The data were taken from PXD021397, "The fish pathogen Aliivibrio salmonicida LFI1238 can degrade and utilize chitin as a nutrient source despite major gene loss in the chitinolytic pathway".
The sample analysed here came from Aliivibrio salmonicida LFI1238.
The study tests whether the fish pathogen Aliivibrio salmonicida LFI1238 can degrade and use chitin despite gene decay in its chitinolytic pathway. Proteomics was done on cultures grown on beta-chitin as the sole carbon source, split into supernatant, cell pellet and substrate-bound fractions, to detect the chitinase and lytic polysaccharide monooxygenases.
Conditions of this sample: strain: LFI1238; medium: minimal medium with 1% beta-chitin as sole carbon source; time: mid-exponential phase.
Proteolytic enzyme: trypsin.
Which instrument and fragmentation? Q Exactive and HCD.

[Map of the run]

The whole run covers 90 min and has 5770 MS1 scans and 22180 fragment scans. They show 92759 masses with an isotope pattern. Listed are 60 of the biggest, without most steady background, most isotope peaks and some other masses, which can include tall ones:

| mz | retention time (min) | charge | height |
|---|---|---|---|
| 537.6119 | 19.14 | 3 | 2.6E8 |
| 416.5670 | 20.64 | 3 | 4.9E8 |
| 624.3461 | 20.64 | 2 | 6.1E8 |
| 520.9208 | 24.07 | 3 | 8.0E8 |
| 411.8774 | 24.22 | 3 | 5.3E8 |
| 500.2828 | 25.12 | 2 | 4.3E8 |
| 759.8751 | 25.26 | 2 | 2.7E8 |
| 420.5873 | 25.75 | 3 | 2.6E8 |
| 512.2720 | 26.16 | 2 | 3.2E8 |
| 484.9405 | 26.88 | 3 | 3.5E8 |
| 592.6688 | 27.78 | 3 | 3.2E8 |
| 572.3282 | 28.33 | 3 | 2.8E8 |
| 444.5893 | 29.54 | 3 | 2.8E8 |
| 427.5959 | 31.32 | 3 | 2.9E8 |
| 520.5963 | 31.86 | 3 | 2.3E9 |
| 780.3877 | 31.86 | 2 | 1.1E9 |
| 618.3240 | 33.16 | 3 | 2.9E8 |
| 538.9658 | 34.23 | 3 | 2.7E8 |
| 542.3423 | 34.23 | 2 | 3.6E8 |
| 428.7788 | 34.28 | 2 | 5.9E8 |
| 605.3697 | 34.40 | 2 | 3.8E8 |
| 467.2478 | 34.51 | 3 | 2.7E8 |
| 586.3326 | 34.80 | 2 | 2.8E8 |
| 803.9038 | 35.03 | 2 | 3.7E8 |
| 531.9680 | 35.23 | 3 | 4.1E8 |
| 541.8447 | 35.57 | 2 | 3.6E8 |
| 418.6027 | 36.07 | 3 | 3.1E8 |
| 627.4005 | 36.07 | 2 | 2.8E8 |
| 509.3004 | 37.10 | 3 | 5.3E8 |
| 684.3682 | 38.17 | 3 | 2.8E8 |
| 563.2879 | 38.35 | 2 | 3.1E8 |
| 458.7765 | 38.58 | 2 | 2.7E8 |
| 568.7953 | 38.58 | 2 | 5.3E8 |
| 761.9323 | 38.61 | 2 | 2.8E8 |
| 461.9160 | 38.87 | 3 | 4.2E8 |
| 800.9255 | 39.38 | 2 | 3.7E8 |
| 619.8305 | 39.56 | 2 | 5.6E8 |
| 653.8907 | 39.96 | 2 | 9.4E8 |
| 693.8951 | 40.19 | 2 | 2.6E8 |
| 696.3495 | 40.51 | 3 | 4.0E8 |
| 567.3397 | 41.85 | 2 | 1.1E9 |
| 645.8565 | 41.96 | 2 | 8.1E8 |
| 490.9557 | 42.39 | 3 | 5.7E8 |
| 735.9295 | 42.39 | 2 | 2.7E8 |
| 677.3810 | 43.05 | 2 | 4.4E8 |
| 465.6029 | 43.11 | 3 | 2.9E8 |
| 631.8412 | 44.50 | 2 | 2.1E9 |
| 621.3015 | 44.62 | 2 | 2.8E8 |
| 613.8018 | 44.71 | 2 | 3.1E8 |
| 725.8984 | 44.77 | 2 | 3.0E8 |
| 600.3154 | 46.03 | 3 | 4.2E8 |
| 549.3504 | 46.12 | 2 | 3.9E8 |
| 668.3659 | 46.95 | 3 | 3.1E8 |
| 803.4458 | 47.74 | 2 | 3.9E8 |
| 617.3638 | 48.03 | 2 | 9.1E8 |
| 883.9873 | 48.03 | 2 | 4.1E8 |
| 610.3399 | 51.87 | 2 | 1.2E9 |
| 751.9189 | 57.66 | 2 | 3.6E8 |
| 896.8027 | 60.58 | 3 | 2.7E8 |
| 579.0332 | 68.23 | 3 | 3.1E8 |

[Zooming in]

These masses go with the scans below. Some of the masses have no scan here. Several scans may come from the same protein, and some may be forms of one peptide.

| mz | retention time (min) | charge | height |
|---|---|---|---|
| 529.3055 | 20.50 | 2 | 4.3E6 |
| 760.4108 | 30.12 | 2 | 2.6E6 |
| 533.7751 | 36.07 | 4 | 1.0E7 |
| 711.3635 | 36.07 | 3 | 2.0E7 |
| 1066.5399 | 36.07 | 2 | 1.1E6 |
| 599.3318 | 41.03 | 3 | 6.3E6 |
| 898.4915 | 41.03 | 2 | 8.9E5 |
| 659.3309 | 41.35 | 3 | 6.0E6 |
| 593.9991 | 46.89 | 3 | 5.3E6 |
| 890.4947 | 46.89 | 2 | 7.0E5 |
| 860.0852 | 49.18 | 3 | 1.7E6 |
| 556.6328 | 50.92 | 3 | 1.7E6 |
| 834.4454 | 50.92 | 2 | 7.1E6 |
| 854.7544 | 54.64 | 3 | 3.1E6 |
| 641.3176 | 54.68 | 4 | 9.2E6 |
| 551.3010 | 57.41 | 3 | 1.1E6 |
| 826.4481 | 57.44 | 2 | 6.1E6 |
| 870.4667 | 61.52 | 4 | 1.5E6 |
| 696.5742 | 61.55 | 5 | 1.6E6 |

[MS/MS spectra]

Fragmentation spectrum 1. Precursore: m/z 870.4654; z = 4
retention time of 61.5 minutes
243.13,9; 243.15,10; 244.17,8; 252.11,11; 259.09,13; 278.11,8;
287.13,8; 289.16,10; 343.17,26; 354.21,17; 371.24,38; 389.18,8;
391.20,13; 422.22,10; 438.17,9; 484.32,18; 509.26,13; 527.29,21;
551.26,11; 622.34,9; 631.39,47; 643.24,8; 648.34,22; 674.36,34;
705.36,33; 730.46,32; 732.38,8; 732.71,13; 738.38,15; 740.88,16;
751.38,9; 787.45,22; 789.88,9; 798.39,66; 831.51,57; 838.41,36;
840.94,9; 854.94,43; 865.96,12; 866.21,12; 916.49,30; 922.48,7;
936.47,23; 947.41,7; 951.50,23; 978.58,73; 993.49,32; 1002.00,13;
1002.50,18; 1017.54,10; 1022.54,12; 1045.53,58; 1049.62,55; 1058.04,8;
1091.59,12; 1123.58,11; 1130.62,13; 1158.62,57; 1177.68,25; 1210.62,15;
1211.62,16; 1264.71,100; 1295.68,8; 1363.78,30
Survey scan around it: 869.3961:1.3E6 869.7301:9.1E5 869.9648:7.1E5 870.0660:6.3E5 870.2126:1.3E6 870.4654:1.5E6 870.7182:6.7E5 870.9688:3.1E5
Fragment annotation: 371.24 y_3 +PVR; 484.32 y_4 +L; 631.39 y_5 +F; 730.46 y_6 +V; 831.51 y_7 +T; 978.58 y_8 +F; 1049.62 y_9 +A; 1177.68 y_10 +Q; 1264.71 y_11 +S; 1363.78 y_12 +V; 1091.59 y_19++; 343.17 b_3 +RAD; 527.29 b_5 +AI; 674.36 b_6 +F; 787.45 b_7 +I; 916.49 b_8 +E; 1045.53 b_9 +E; 1158.62 b_10 +L; 1295.68 b_11 +H; 648.34 b_11++; 705.36 b_12++ +N; 740.88 b_13++ +A; 798.39 b_14++ +D; 854.94 b_15++ +L; 936.47 b_16++ +Y; 993.49 b_17++ +N; 738.38 b_19+++ +KV; 354.21 y_3-NH3; 789.88 b_14-NH3++; 1017.54 a_9; 1130.62 a_10; 243.13 int(IE); 243.15 int(NK); 252.11 int(HN); 259.09 int(EE); 278.11 int(YN); 287.13 int(SQA); 391.20 int(LYN); 438.17 int(HNAD)
Peptide matches: {"RADAIFIEELHNADLYNKVSQAFTVFLPVR via the M+2 peak": "99%"}
From: GMP synthase [glutamine-hydrolyzing] (guaA, B6EGZ6)

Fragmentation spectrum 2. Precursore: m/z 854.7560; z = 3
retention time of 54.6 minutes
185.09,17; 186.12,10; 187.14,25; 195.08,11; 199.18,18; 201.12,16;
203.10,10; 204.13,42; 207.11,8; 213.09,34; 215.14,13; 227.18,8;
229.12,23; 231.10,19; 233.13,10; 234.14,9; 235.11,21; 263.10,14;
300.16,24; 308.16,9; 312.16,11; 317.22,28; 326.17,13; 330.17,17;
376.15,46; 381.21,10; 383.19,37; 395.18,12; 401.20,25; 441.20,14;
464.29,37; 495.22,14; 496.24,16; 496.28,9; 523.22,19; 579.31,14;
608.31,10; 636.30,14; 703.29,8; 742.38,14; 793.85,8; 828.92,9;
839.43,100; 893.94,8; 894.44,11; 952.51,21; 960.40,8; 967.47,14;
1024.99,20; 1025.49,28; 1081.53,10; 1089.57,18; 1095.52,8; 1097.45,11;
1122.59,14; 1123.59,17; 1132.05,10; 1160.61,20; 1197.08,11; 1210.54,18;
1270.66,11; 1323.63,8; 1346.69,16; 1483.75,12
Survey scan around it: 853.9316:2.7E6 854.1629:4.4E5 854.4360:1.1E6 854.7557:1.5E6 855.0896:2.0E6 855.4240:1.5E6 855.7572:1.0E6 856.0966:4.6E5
Fragment annotation: 204.13 y_2 +GK; 317.22 y_3 +L; 464.29 y_4 +F; 579.31 y_5 +D; 742.38 y_6 +Y; 839.43 y_7 +P; 952.51 y_8 +L; 1089.57 y_9 +H; 1160.61 y_10 +A; 1346.69 y_11 +W; 1483.75 y_12 +H; 893.94 y_15++ +MTA; 967.47 y_16++ +F; 1024.99 y_17++ +D; 1081.53 y_18++ +I; 1132.05 y_19++ +T; 300.16 b_3 +AVE; 401.20 b_4 +T; 186.12 y_2-H2O; 383.19 b_4-H2O; 496.28 b_5-H2O; 187.14 int(TI-CO); 201.12 int(VE-CO); 203.10 int(ET-CO); 213.09 int(ET-H2O); 215.14 int(TI); 229.12 int(VE); 231.10 int(ET); 235.11 int(DF-CO); 263.10 int(DF); 312.16 int(VET-H2O); 330.17 int(VET); 376.15 int(PYD); 395.18 int(AHW); 523.22 int(PYDF); 636.30 int(PYDFL); 894.44 y_15++ iso1; 1025.49 y_17++ iso1
Peptide matches: {"AVETIDFMTAHWAHLPYDFLGK": "99%"}
From: GMP synthase [glutamine-hydrolyzing] (guaA, B6EGZ6)

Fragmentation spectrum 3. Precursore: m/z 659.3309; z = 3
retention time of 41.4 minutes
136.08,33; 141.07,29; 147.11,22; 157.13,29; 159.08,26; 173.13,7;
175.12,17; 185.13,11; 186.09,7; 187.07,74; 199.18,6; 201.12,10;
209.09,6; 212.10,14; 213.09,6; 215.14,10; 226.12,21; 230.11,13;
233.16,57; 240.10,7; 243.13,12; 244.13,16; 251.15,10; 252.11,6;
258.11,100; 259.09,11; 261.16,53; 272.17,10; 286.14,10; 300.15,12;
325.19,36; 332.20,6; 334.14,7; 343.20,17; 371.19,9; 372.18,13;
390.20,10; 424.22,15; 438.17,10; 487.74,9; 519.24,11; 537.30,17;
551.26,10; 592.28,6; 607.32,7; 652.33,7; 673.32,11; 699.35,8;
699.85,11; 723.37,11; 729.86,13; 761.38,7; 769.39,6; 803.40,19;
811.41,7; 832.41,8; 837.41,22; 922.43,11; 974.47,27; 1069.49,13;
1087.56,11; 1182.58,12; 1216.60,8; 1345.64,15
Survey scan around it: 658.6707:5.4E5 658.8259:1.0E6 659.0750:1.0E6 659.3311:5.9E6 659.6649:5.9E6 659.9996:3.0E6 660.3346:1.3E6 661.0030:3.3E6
Fragment annotation: 147.11 y_1 +K; 261.16 y_2 +N; 424.22 y_3 +Y; 537.30 y_4 +L; 652.33 y_5 +D; 723.37 y_6 +A; 837.41 y_7 +N; 974.47 y_8 +H; 487.74 y_8++; 1087.56 y_9 +L; 1216.60 y_10 +E; 1345.64 y_11 +E; 673.32 y_11++; 729.86 y_12++ +I; 803.40 y_13++ +F; 187.07 b_2 +AD; 258.11 b_3 +A; 371.19 b_4 +I; 244.13 y_2-NH3; 240.10 b_3-H2O; 159.08 a_2; 230.11 a_3; 343.20 a_4; 157.13 int(AI-CO); 185.13 int(AI); 186.09 int(NA); 215.14 int(IE-CO); 243.13 int(IE); 251.15 int(LH); 252.11 int(HN); 259.09 int(EE); 300.15 int(DAI); 332.20 int(AIF); 372.18 int(IEE); 390.20 int(FIE); 438.17 int(HNAD); 519.24 int(FIEE); 136.08 immonium Y
Peptide matches: {"ADAIFIEELHNADLYNK": "99%"}
From: GMP synthase [glutamine-hydrolyzing] (guaA, B6EGZ6)

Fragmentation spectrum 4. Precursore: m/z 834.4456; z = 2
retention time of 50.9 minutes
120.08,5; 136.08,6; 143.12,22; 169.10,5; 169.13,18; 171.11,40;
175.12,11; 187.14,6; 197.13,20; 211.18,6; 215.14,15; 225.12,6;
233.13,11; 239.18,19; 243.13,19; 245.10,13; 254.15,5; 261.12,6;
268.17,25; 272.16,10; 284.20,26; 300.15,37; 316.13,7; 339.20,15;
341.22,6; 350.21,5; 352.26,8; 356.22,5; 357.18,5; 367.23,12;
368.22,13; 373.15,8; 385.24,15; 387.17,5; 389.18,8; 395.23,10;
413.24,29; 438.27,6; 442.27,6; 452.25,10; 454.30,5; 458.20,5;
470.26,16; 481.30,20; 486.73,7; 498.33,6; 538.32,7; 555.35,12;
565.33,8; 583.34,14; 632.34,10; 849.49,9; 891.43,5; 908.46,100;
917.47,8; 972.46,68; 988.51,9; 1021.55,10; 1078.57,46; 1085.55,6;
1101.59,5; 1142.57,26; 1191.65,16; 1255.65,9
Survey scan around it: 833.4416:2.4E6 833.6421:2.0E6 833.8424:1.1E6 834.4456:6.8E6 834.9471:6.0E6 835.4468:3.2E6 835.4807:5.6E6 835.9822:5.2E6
Fragment annotation: 175.12 y_1 +R; 972.46 y_7; 486.73 y_7++; 1085.55 y_8 +L; 1142.57 y_9 +G; 1255.65 y_10 +L; 171.11 b_2 +IG; 284.20 b_3 +L; 413.24 b_4 +E; 583.34 b_6 +LG; 908.46 y_7-CH4SO; 1021.55 y_8-CH4SO; 1078.57 y_9-CH4SO; 1191.65 y_10-CH4SO; 395.23 b_4-H2O; 565.33 b_6-H2O; 143.12 a_2; 385.24 a_4; 555.35 a_6; 268.17 int(GLP); 300.15 int(GLE); 356.22 int(LEL); 136.08 immonium Y
Peptide matches: {"IGLELGLPYNM[+15.9949]LYR": "99%"}
From: GMP synthase [glutamine-hydrolyzing] (guaA, B6EGZ6)

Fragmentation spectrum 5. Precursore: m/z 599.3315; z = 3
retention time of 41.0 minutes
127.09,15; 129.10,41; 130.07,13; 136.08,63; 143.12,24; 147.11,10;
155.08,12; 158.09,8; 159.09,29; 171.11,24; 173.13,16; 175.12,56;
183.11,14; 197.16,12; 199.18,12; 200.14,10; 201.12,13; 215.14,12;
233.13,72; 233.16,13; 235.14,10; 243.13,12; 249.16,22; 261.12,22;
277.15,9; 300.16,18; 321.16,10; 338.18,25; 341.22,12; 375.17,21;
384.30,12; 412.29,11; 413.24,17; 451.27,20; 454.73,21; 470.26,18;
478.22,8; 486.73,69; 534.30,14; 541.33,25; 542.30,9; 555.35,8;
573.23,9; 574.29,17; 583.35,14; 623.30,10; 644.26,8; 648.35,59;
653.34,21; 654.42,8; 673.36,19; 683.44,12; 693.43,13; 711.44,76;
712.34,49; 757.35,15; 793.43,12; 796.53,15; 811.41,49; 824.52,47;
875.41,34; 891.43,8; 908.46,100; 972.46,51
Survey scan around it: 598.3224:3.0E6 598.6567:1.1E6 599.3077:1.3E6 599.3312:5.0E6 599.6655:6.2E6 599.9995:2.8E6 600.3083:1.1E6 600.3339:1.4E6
Relative to scan 4, this peptide measures about 128.10 Da heavier. Recurring here: scan 4's y_1, y_7 and y_7++. Moved by the same mass: scan 4's b_3 to 412.29 (b_4 here), b_4 to 541.33 (b_5 here), b_6 to 711.44 (b_7 here).
Fragment annotation: 175.12 y_1 +R; 338.18 y_2 +Y; 451.27 y_3 +L; 712.34 y_5 +NM[+15.9949]; 875.41 y_6 +Y; 972.46 y_7 +P; 486.73 y_7++; 412.29 b_4; 541.33 b_5 +E; 654.42 b_6 +L; 711.44 b_7 +G; 824.52 b_8 +L; 673.36 b_12++; 158.09 y_1-NH3; 321.16 y_2-NH3; 534.30 y_4-CH4SO; 648.35 y_5-CH4SO; 811.41 y_6-CH4SO; 908.46 y_7-CH4SO; 454.73 y_7-CH4SO++; 478.22 y_7-NH3++; 693.43 b_7-H2O; 384.30 a_4; 683.44 a_7; 796.53 a_8; 143.12 int(IG-CO); 171.11 int(IG); 215.14 int(LE-CO); 233.13 int(PY-CO); 243.13 int(LE); 249.16 int(LY-CO); 261.12 int(PY); 277.15 int(LY); 300.16 int(GLE); 375.17 int(PYN); 413.24 int(IGLE); 136.08 immonium Y
Peptide matches: {"KIGLELGLPYNM[+15.9949]LYR": "99%"}
From: GMP synthase [glutamine-hydrolyzing] (guaA, B6EGZ6)

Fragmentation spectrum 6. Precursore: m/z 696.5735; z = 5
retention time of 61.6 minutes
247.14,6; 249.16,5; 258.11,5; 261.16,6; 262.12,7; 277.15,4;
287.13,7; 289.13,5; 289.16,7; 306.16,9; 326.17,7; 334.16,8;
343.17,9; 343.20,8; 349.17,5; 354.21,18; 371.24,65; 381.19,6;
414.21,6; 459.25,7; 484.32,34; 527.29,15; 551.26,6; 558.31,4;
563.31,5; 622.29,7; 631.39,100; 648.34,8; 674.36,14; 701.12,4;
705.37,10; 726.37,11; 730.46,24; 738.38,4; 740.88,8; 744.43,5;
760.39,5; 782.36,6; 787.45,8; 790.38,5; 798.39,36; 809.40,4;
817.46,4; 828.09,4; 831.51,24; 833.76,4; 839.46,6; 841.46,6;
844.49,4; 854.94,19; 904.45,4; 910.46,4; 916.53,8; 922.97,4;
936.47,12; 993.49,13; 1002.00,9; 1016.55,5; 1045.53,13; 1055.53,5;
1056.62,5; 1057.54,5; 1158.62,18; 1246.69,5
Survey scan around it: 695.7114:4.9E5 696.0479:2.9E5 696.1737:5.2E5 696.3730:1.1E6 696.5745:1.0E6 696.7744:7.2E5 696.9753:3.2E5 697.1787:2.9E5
Fragment annotation: 371.24 y_3 +PVR; 484.32 y_4 +L; 631.39 y_5 +F; 730.46 y_6 +V; 831.51 y_7 +T; 343.17 b_3 +RAD; 414.21 b_4 +A; 527.29 b_5 +I; 674.36 b_6 +F; 787.45 b_7 +I; 1045.53 b_9 +EE; 1158.62 b_10 +L; 648.34 b_11++ +H; 705.37 b_12++ +N; 740.88 b_13++ +A; 798.39 b_14++ +D; 854.94 b_15++ +L; 936.47 b_16++ +Y; 993.49 b_17++ +N; 1057.54 b_18++ +K; 738.38 b_19+++ +V; 833.76 b_22+++ +SQA; 354.21 y_3-NH3; 1246.69 y_11-H2O; 247.14 int(VF); 249.16 int(LY-CO); 258.11 int(ADA); 261.16 int(IF); 277.15 int(LY); 287.13 int(SQA)
Peptide matches: {"RADAIFIEELHNADLYNKVSQAFTVFLPVR via the M+2 peak": "99%"}
From: GMP synthase [glutamine-hydrolyzing] (guaA, B6EGZ6)

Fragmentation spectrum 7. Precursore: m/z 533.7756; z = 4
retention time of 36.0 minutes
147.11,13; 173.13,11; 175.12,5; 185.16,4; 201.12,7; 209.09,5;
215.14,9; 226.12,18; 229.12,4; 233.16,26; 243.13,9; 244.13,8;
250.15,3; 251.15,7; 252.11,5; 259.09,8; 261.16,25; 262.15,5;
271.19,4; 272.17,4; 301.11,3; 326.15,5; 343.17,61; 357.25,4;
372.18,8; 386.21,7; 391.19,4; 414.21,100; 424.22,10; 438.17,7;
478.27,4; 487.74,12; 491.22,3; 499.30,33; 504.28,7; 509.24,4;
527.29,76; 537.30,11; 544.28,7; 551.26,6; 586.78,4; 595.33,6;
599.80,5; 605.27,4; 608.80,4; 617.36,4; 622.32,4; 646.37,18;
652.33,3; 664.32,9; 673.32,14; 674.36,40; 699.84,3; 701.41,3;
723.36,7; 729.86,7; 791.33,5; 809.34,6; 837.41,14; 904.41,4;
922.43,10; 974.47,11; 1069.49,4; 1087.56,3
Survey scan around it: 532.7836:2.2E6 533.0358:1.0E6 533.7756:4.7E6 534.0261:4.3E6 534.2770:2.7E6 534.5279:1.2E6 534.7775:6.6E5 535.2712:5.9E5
Compared with scan 3, this peptide measures about 156.10 Da heavier. Recurring here: scan 3's y_5, y_6, y_7, y_8, y_8++, y_9, y_11++ and y_12++. Shifted by that mass: scan 3's b_2 to 343.17 (b_3 here), b_3 to 414.21 (b_4 here), b_4 to 527.29 (b_5 here).
Fragment annotation: 147.11 y_1 +K; 261.16 y_2 +N; 424.22 y_3 +Y; 537.30 y_4 +L; 652.33 y_5 +D; 723.36 y_6 +A; 837.41 y_7 +N; 974.47 y_8 +H; 487.74 y_8++; 1087.56 y_9 +L; 544.28 y_9++; 608.80 y_10++ +E; 673.32 y_11++ +E; 729.86 y_12++ +I; 343.17 b_3 +RAD; 414.21 b_4 +A; 527.29 b_5 +I; 674.36 b_6 +F; 244.13 y_2-NH3; 599.80 y_10-H2O++; 664.32 y_11-H2O++; 326.15 b_3-NH3; 386.21 a_4; 499.30 a_5; 646.37 a_6; 201.12 int(DL-CO); 215.14 int(IE-CO); 229.12 int(DL); 243.13 int(IE); 251.15 int(LH); 252.11 int(HN); 259.09 int(EE); 301.11 int(NAD); 372.18 int(IEE); 438.17 int(HNAD); 509.24 int(EELH)
Peptide matches: {"RADAIFIEELHNADLYNK": "99%"}
From: GMP synthase [glutamine-hydrolyzing] (guaA, B6EGZ6)

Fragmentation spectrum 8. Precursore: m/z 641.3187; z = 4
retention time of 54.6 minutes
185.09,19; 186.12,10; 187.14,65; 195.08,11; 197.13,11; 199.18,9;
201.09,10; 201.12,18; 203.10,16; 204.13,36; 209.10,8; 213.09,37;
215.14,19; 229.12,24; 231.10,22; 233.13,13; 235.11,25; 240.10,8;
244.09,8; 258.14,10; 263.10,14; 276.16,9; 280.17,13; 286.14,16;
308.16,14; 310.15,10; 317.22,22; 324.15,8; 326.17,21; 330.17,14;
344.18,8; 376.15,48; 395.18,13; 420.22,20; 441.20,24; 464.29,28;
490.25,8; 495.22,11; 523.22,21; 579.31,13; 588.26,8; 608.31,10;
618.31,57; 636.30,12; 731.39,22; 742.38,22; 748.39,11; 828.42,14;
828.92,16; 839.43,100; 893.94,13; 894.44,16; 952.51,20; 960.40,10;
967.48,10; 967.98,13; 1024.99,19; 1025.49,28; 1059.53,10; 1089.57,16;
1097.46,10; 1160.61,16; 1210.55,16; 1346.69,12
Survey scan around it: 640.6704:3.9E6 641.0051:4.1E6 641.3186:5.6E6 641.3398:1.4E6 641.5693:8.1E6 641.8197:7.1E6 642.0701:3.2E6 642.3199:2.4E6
The same neutral mass as scan 2, at another charge and at about the same time. The peaks in common include that scan's y_7, y_8, y_9, y_10, y_11, y_15++, y_16++ and y_17++.
Fragment annotation: 204.13 y_2 +GK; 317.22 y_3 +L; 464.29 y_4 +F; 579.31 y_5 +D; 742.38 y_6 +Y; 839.43 y_7 +P; 420.22 y_7++; 952.51 y_8 +L; 1089.57 y_9 +H; 1160.61 y_10 +A; 1346.69 y_11 +W; 828.42 y_14++ +TAH; 893.94 y_15++ +M; 967.48 y_16++ +F; 1024.99 y_17++ +D; 186.12 y_2-H2O; 310.15 int(TAH); 330.17 int(VET); 376.15 int(PYD); 395.18 int(AHW); 523.22 int(PYDF); 636.30 int(PYDFL); 828.92 y_14++ iso1; 894.44 y_15++ iso1; 967.98 y_16++ iso1; 1025.49 y_17++ iso1
Peptide matches: {"AVETIDFMTAHWAHLPYDFLGK": "99%"}
From: GMP synthase [glutamine-hydrolyzing] (guaA, B6EGZ6)
Apparently also in the isolation window: ITELAGYIAEQIGADVEK, charge 3, m/z 640.67; its peaks: 215.14 b_2; 276.16 y_2; 344.18 b_3; 490.25 y_4; 618.31 y_6; 731.39 y_7; 748.39 b_7; 1059.53 y_10

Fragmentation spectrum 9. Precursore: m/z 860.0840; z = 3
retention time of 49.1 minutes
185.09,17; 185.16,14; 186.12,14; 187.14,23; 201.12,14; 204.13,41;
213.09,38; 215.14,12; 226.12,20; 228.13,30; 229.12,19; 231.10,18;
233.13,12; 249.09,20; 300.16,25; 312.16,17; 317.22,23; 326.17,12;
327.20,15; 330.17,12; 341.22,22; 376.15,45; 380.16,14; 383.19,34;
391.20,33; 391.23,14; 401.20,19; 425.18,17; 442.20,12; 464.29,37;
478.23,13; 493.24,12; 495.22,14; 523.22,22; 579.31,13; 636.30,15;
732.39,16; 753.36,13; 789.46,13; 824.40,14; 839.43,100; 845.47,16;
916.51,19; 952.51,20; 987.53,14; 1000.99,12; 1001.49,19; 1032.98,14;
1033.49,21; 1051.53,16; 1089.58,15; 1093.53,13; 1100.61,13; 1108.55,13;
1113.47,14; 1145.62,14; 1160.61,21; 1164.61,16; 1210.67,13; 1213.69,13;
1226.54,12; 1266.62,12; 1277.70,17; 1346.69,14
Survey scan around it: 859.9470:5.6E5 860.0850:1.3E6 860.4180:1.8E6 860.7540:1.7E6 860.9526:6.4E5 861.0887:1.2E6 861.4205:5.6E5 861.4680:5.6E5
Relative to scan 2, the neutral mass is about 15.98 Da heavier. The peaks in common include that scan's y_3, y_4, y_5, y_7, y_8, y_9, y_10 and y_11. Shifted by that mass, divided by the ion's charge: scan 2's y_17++ to 1032.98.
Fragment annotation: 204.13 y_2 +GK; 317.22 y_3 +L; 464.29 y_4 +F; 579.31 y_5 +D; 839.43 y_7 +PY; 952.51 y_8 +L; 1089.58 y_9 +H; 1160.61 y_10 +A; 1346.69 y_11 +W; 1032.98 y_17++; 300.16 b_3 +AVE; 401.20 b_4 +T; 186.12 y_2-H2O; 1000.99 y_17-CH4SO++; 383.19 b_4-H2O; 312.16 int(VET-H2O); 330.17 int(VET); 376.15 int(PYD); 523.22 int(IDFM[+15.9949]); 636.30 int(PYDFL); 1001.49 y_17-CH4SO++ iso1; 1033.49 y_17++ iso1
Peptide matches: {"AVETIDFM[+15.9949]TAHWAHLPYDFLGK": "99%"}
From: GMP synthase [glutamine-hydrolyzing] (guaA, B6EGZ6)

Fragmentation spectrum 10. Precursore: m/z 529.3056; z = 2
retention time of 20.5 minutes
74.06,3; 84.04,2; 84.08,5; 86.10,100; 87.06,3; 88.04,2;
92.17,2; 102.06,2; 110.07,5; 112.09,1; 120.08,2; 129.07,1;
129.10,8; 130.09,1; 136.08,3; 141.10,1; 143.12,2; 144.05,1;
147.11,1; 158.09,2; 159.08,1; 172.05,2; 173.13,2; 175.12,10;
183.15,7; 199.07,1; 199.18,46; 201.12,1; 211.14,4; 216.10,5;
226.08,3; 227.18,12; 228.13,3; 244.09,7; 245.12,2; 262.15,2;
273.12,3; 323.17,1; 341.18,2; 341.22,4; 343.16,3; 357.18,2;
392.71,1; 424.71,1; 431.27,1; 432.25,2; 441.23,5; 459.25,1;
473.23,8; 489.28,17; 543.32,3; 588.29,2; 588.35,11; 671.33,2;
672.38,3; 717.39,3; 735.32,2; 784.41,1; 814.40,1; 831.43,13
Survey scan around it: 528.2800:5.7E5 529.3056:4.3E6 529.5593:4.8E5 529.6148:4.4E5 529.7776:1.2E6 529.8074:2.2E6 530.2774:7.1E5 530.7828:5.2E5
Fragment annotation: 175.12 y_1 +R; 262.15 y_2 +S; 432.25 y_4 +GI; 489.28 y_5 +G; 588.35 y_6 +V; 717.39 y_7 +E; 831.43 y_8 +N; 227.18 b_2 +II; 341.22 b_3 +N; 158.09 y_1-NH3; 245.12 y_2-NH3; 814.40 y_8-NH3; 199.18 a_2; 173.13 int(IS-CO); 201.12 int(IS); 216.10 int(NE-CO); 226.08 int(NE-H2O); 228.13 int(IN); 244.09 int(NE); 343.16 int(NEV); 357.18 int(INE); 84.04 immonium E-H2O; 86.10 immonium L/I; 87.06 immonium N; 102.06 immonium E; 112.09 immonium R-NH3
Peptide matches: {"IINEVGGISR": "99%"}
From: GMP synthase [glutamine-hydrolyzing] (guaA, B6EGZ6)

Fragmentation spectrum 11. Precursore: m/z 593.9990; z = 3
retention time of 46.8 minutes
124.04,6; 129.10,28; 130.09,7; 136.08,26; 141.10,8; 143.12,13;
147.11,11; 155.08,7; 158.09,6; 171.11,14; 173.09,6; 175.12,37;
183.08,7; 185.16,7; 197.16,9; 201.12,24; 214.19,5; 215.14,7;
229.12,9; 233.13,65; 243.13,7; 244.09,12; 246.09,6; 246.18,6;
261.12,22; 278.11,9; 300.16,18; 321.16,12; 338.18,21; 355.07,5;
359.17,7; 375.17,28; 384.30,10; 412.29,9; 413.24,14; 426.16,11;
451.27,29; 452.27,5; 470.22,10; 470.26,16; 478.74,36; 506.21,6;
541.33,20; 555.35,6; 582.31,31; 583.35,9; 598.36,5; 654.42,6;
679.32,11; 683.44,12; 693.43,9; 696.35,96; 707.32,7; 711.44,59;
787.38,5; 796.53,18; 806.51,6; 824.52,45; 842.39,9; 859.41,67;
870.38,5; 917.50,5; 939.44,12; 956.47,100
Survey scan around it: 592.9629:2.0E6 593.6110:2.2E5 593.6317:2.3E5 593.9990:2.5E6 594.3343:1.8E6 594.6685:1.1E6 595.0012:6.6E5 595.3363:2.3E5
Relative to scan 5, the neutral mass is about 16.00 Da lighter. Recurring here: scan 5's b_4, b_5, b_6, b_7, b_8, y_1, y_2 and y_3. Moved by the same mass, divided by the ion's charge: scan 5's y_5 to 696.35, y_6 to 859.41, y_7 to 956.47, y_7++ to 478.74.
Fragment annotation: 175.12 y_1 +R; 338.18 y_2 +Y; 451.27 y_3 +L; 582.31 y_4 +M; 696.35 y_5 +N; 859.41 y_6 +Y; 956.47 y_7 +P; 478.74 y_7++; 412.29 b_4; 541.33 b_5 +E; 654.42 b_6 +L; 711.44 b_7 +G; 824.52 b_8 +L; 158.09 y_1-NH3; 321.16 y_2-NH3; 679.32 y_5-NH3; 842.39 y_6-NH3; 939.44 y_7-NH3; 470.22 y_7-NH3++; 141.10 b_3-H2O++; 693.43 b_7-H2O; 806.51 b_8-H2O; 214.19 a_2; 384.30 a_4; 683.44 a_7; 796.53 a_8; 143.12 int(IG-CO); 171.11 int(IG); 215.14 int(LE-CO); 233.13 int(PY-CO); 243.13 int(LE); 246.09 int(NM); 261.12 int(PY); 278.11 int(YN); 300.16 int(GLE); 359.17 int(NML); 375.17 int(PYN); 413.24 int(IGLE); 506.21 int(PYNM); 136.08 immonium Y
Peptide matches: {"KIGLELGLPYNMLYR": "99%"}
From: GMP synthase [glutamine-hydrolyzing] (guaA, B6EGZ6)

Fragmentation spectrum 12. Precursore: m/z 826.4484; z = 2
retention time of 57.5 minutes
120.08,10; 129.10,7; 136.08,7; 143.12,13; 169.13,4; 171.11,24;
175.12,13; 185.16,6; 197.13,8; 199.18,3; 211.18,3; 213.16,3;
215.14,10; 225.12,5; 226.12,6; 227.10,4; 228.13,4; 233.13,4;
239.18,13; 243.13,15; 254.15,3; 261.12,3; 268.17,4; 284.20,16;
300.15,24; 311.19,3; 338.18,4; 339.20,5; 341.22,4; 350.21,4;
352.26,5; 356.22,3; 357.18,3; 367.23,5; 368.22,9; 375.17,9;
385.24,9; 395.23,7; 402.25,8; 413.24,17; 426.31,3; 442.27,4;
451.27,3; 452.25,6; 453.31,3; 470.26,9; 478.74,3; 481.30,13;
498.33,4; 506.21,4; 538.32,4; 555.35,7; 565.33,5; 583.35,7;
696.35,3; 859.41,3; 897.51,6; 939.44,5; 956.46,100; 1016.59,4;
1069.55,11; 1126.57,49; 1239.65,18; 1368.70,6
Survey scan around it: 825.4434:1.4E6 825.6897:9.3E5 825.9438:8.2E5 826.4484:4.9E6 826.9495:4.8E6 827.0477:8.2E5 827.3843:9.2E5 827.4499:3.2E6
Compared with scan 4, this peptide measures about 15.99 Da lighter. Shared peaks include scan 4's b_2, b_3, b_4, b_6 and y_1. Shifted by that mass, divided by the ion's charge: that scan's y_7 to 956.46, y_7++ to 478.74, y_8 to 1069.55, y_9 to 1126.57, y_10 to 1239.65.
Fragment annotation: 175.12 y_1 +R; 338.18 y_2 +Y; 451.27 y_3 +L; 696.35 y_5 +NM; 859.41 y_6 +Y; 956.46 y_7 +P; 478.74 y_7++; 1069.55 y_8 +L; 1126.57 y_9 +G; 1239.65 y_10 +L; 1368.70 y_11 +E; 171.11 b_2 +IG; 284.20 b_3 +L; 413.24 b_4 +E; 583.35 b_6 +LG; 939.44 y_7-NH3; 395.23 b_4-H2O; 565.33 b_6-H2O; 143.12 a_2; 385.24 a_4; 555.35 a_6; 215.14 int(LE-CO); 225.12 int(LE-H2O); 233.13 int(PY-CO); 243.13 int(LE); 261.12 int(PY); 268.17 int(GLP); 300.15 int(GLE); 356.22 int(LEL); 375.17 int(PYN); 506.21 int(PYNM); 136.08 immonium Y
Peptide matches: {"IGLELGLPYNMLYR": "99%"}
From: GMP synthase [glutamine-hydrolyzing] (guaA, B6EGZ6)

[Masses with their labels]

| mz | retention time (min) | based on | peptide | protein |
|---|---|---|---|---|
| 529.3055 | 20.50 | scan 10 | IINEVGGISR | guaA |
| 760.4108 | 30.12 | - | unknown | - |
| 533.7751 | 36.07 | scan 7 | RADAIFIEELHNADLYNK | guaA |
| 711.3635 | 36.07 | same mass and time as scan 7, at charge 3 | RADAIFIEELHNADLYNK | guaA |
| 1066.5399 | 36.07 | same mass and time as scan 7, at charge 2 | RADAIFIEELHNADLYNK | guaA |
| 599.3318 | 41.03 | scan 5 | KIGLELGLPYNM[+15.9949]LYR | guaA |
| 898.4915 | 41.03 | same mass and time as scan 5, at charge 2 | KIGLELGLPYNM[+15.9949]LYR | guaA |
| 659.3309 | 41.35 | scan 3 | ADAIFIEELHNADLYNK | guaA |
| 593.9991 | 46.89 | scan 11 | KIGLELGLPYNMLYR | guaA |
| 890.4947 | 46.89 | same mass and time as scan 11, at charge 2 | KIGLELGLPYNMLYR | guaA |
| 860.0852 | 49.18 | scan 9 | AVETIDFM[+15.9949]TAHWAHLPYDFLGK | guaA |
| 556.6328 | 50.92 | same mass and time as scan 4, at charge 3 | IGLELGLPYNM[+15.9949]LYR | guaA |
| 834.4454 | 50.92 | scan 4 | IGLELGLPYNM[+15.9949]LYR | guaA |
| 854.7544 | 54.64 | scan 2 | AVETIDFMTAHWAHLPYDFLGK | guaA |
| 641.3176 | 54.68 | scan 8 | AVETIDFMTAHWAHLPYDFLGK | guaA |
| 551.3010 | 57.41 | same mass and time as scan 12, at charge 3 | IGLELGLPYNMLYR | guaA |
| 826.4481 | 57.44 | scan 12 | IGLELGLPYNMLYR | guaA |
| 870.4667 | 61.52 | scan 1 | RADAIFIEELHNADLYNKVSQAFTVFLPVR via the M+2 peak | guaA |
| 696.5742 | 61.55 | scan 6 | RADAIFIEELHNADLYNKVSQAFTVFLPVR via the M+2 peak | guaA |

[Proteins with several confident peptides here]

- Scans 1, 2, 3, 4, 5, 6, 7, 8, 9, 10, 11 and 12: 7 peptides of GMP synthase [glutamine-hydrolyzing] (guaA, B6EGZ6). These scans cover residues 378-392, 418-447, 466-487 and 492-501 of its 517 residues.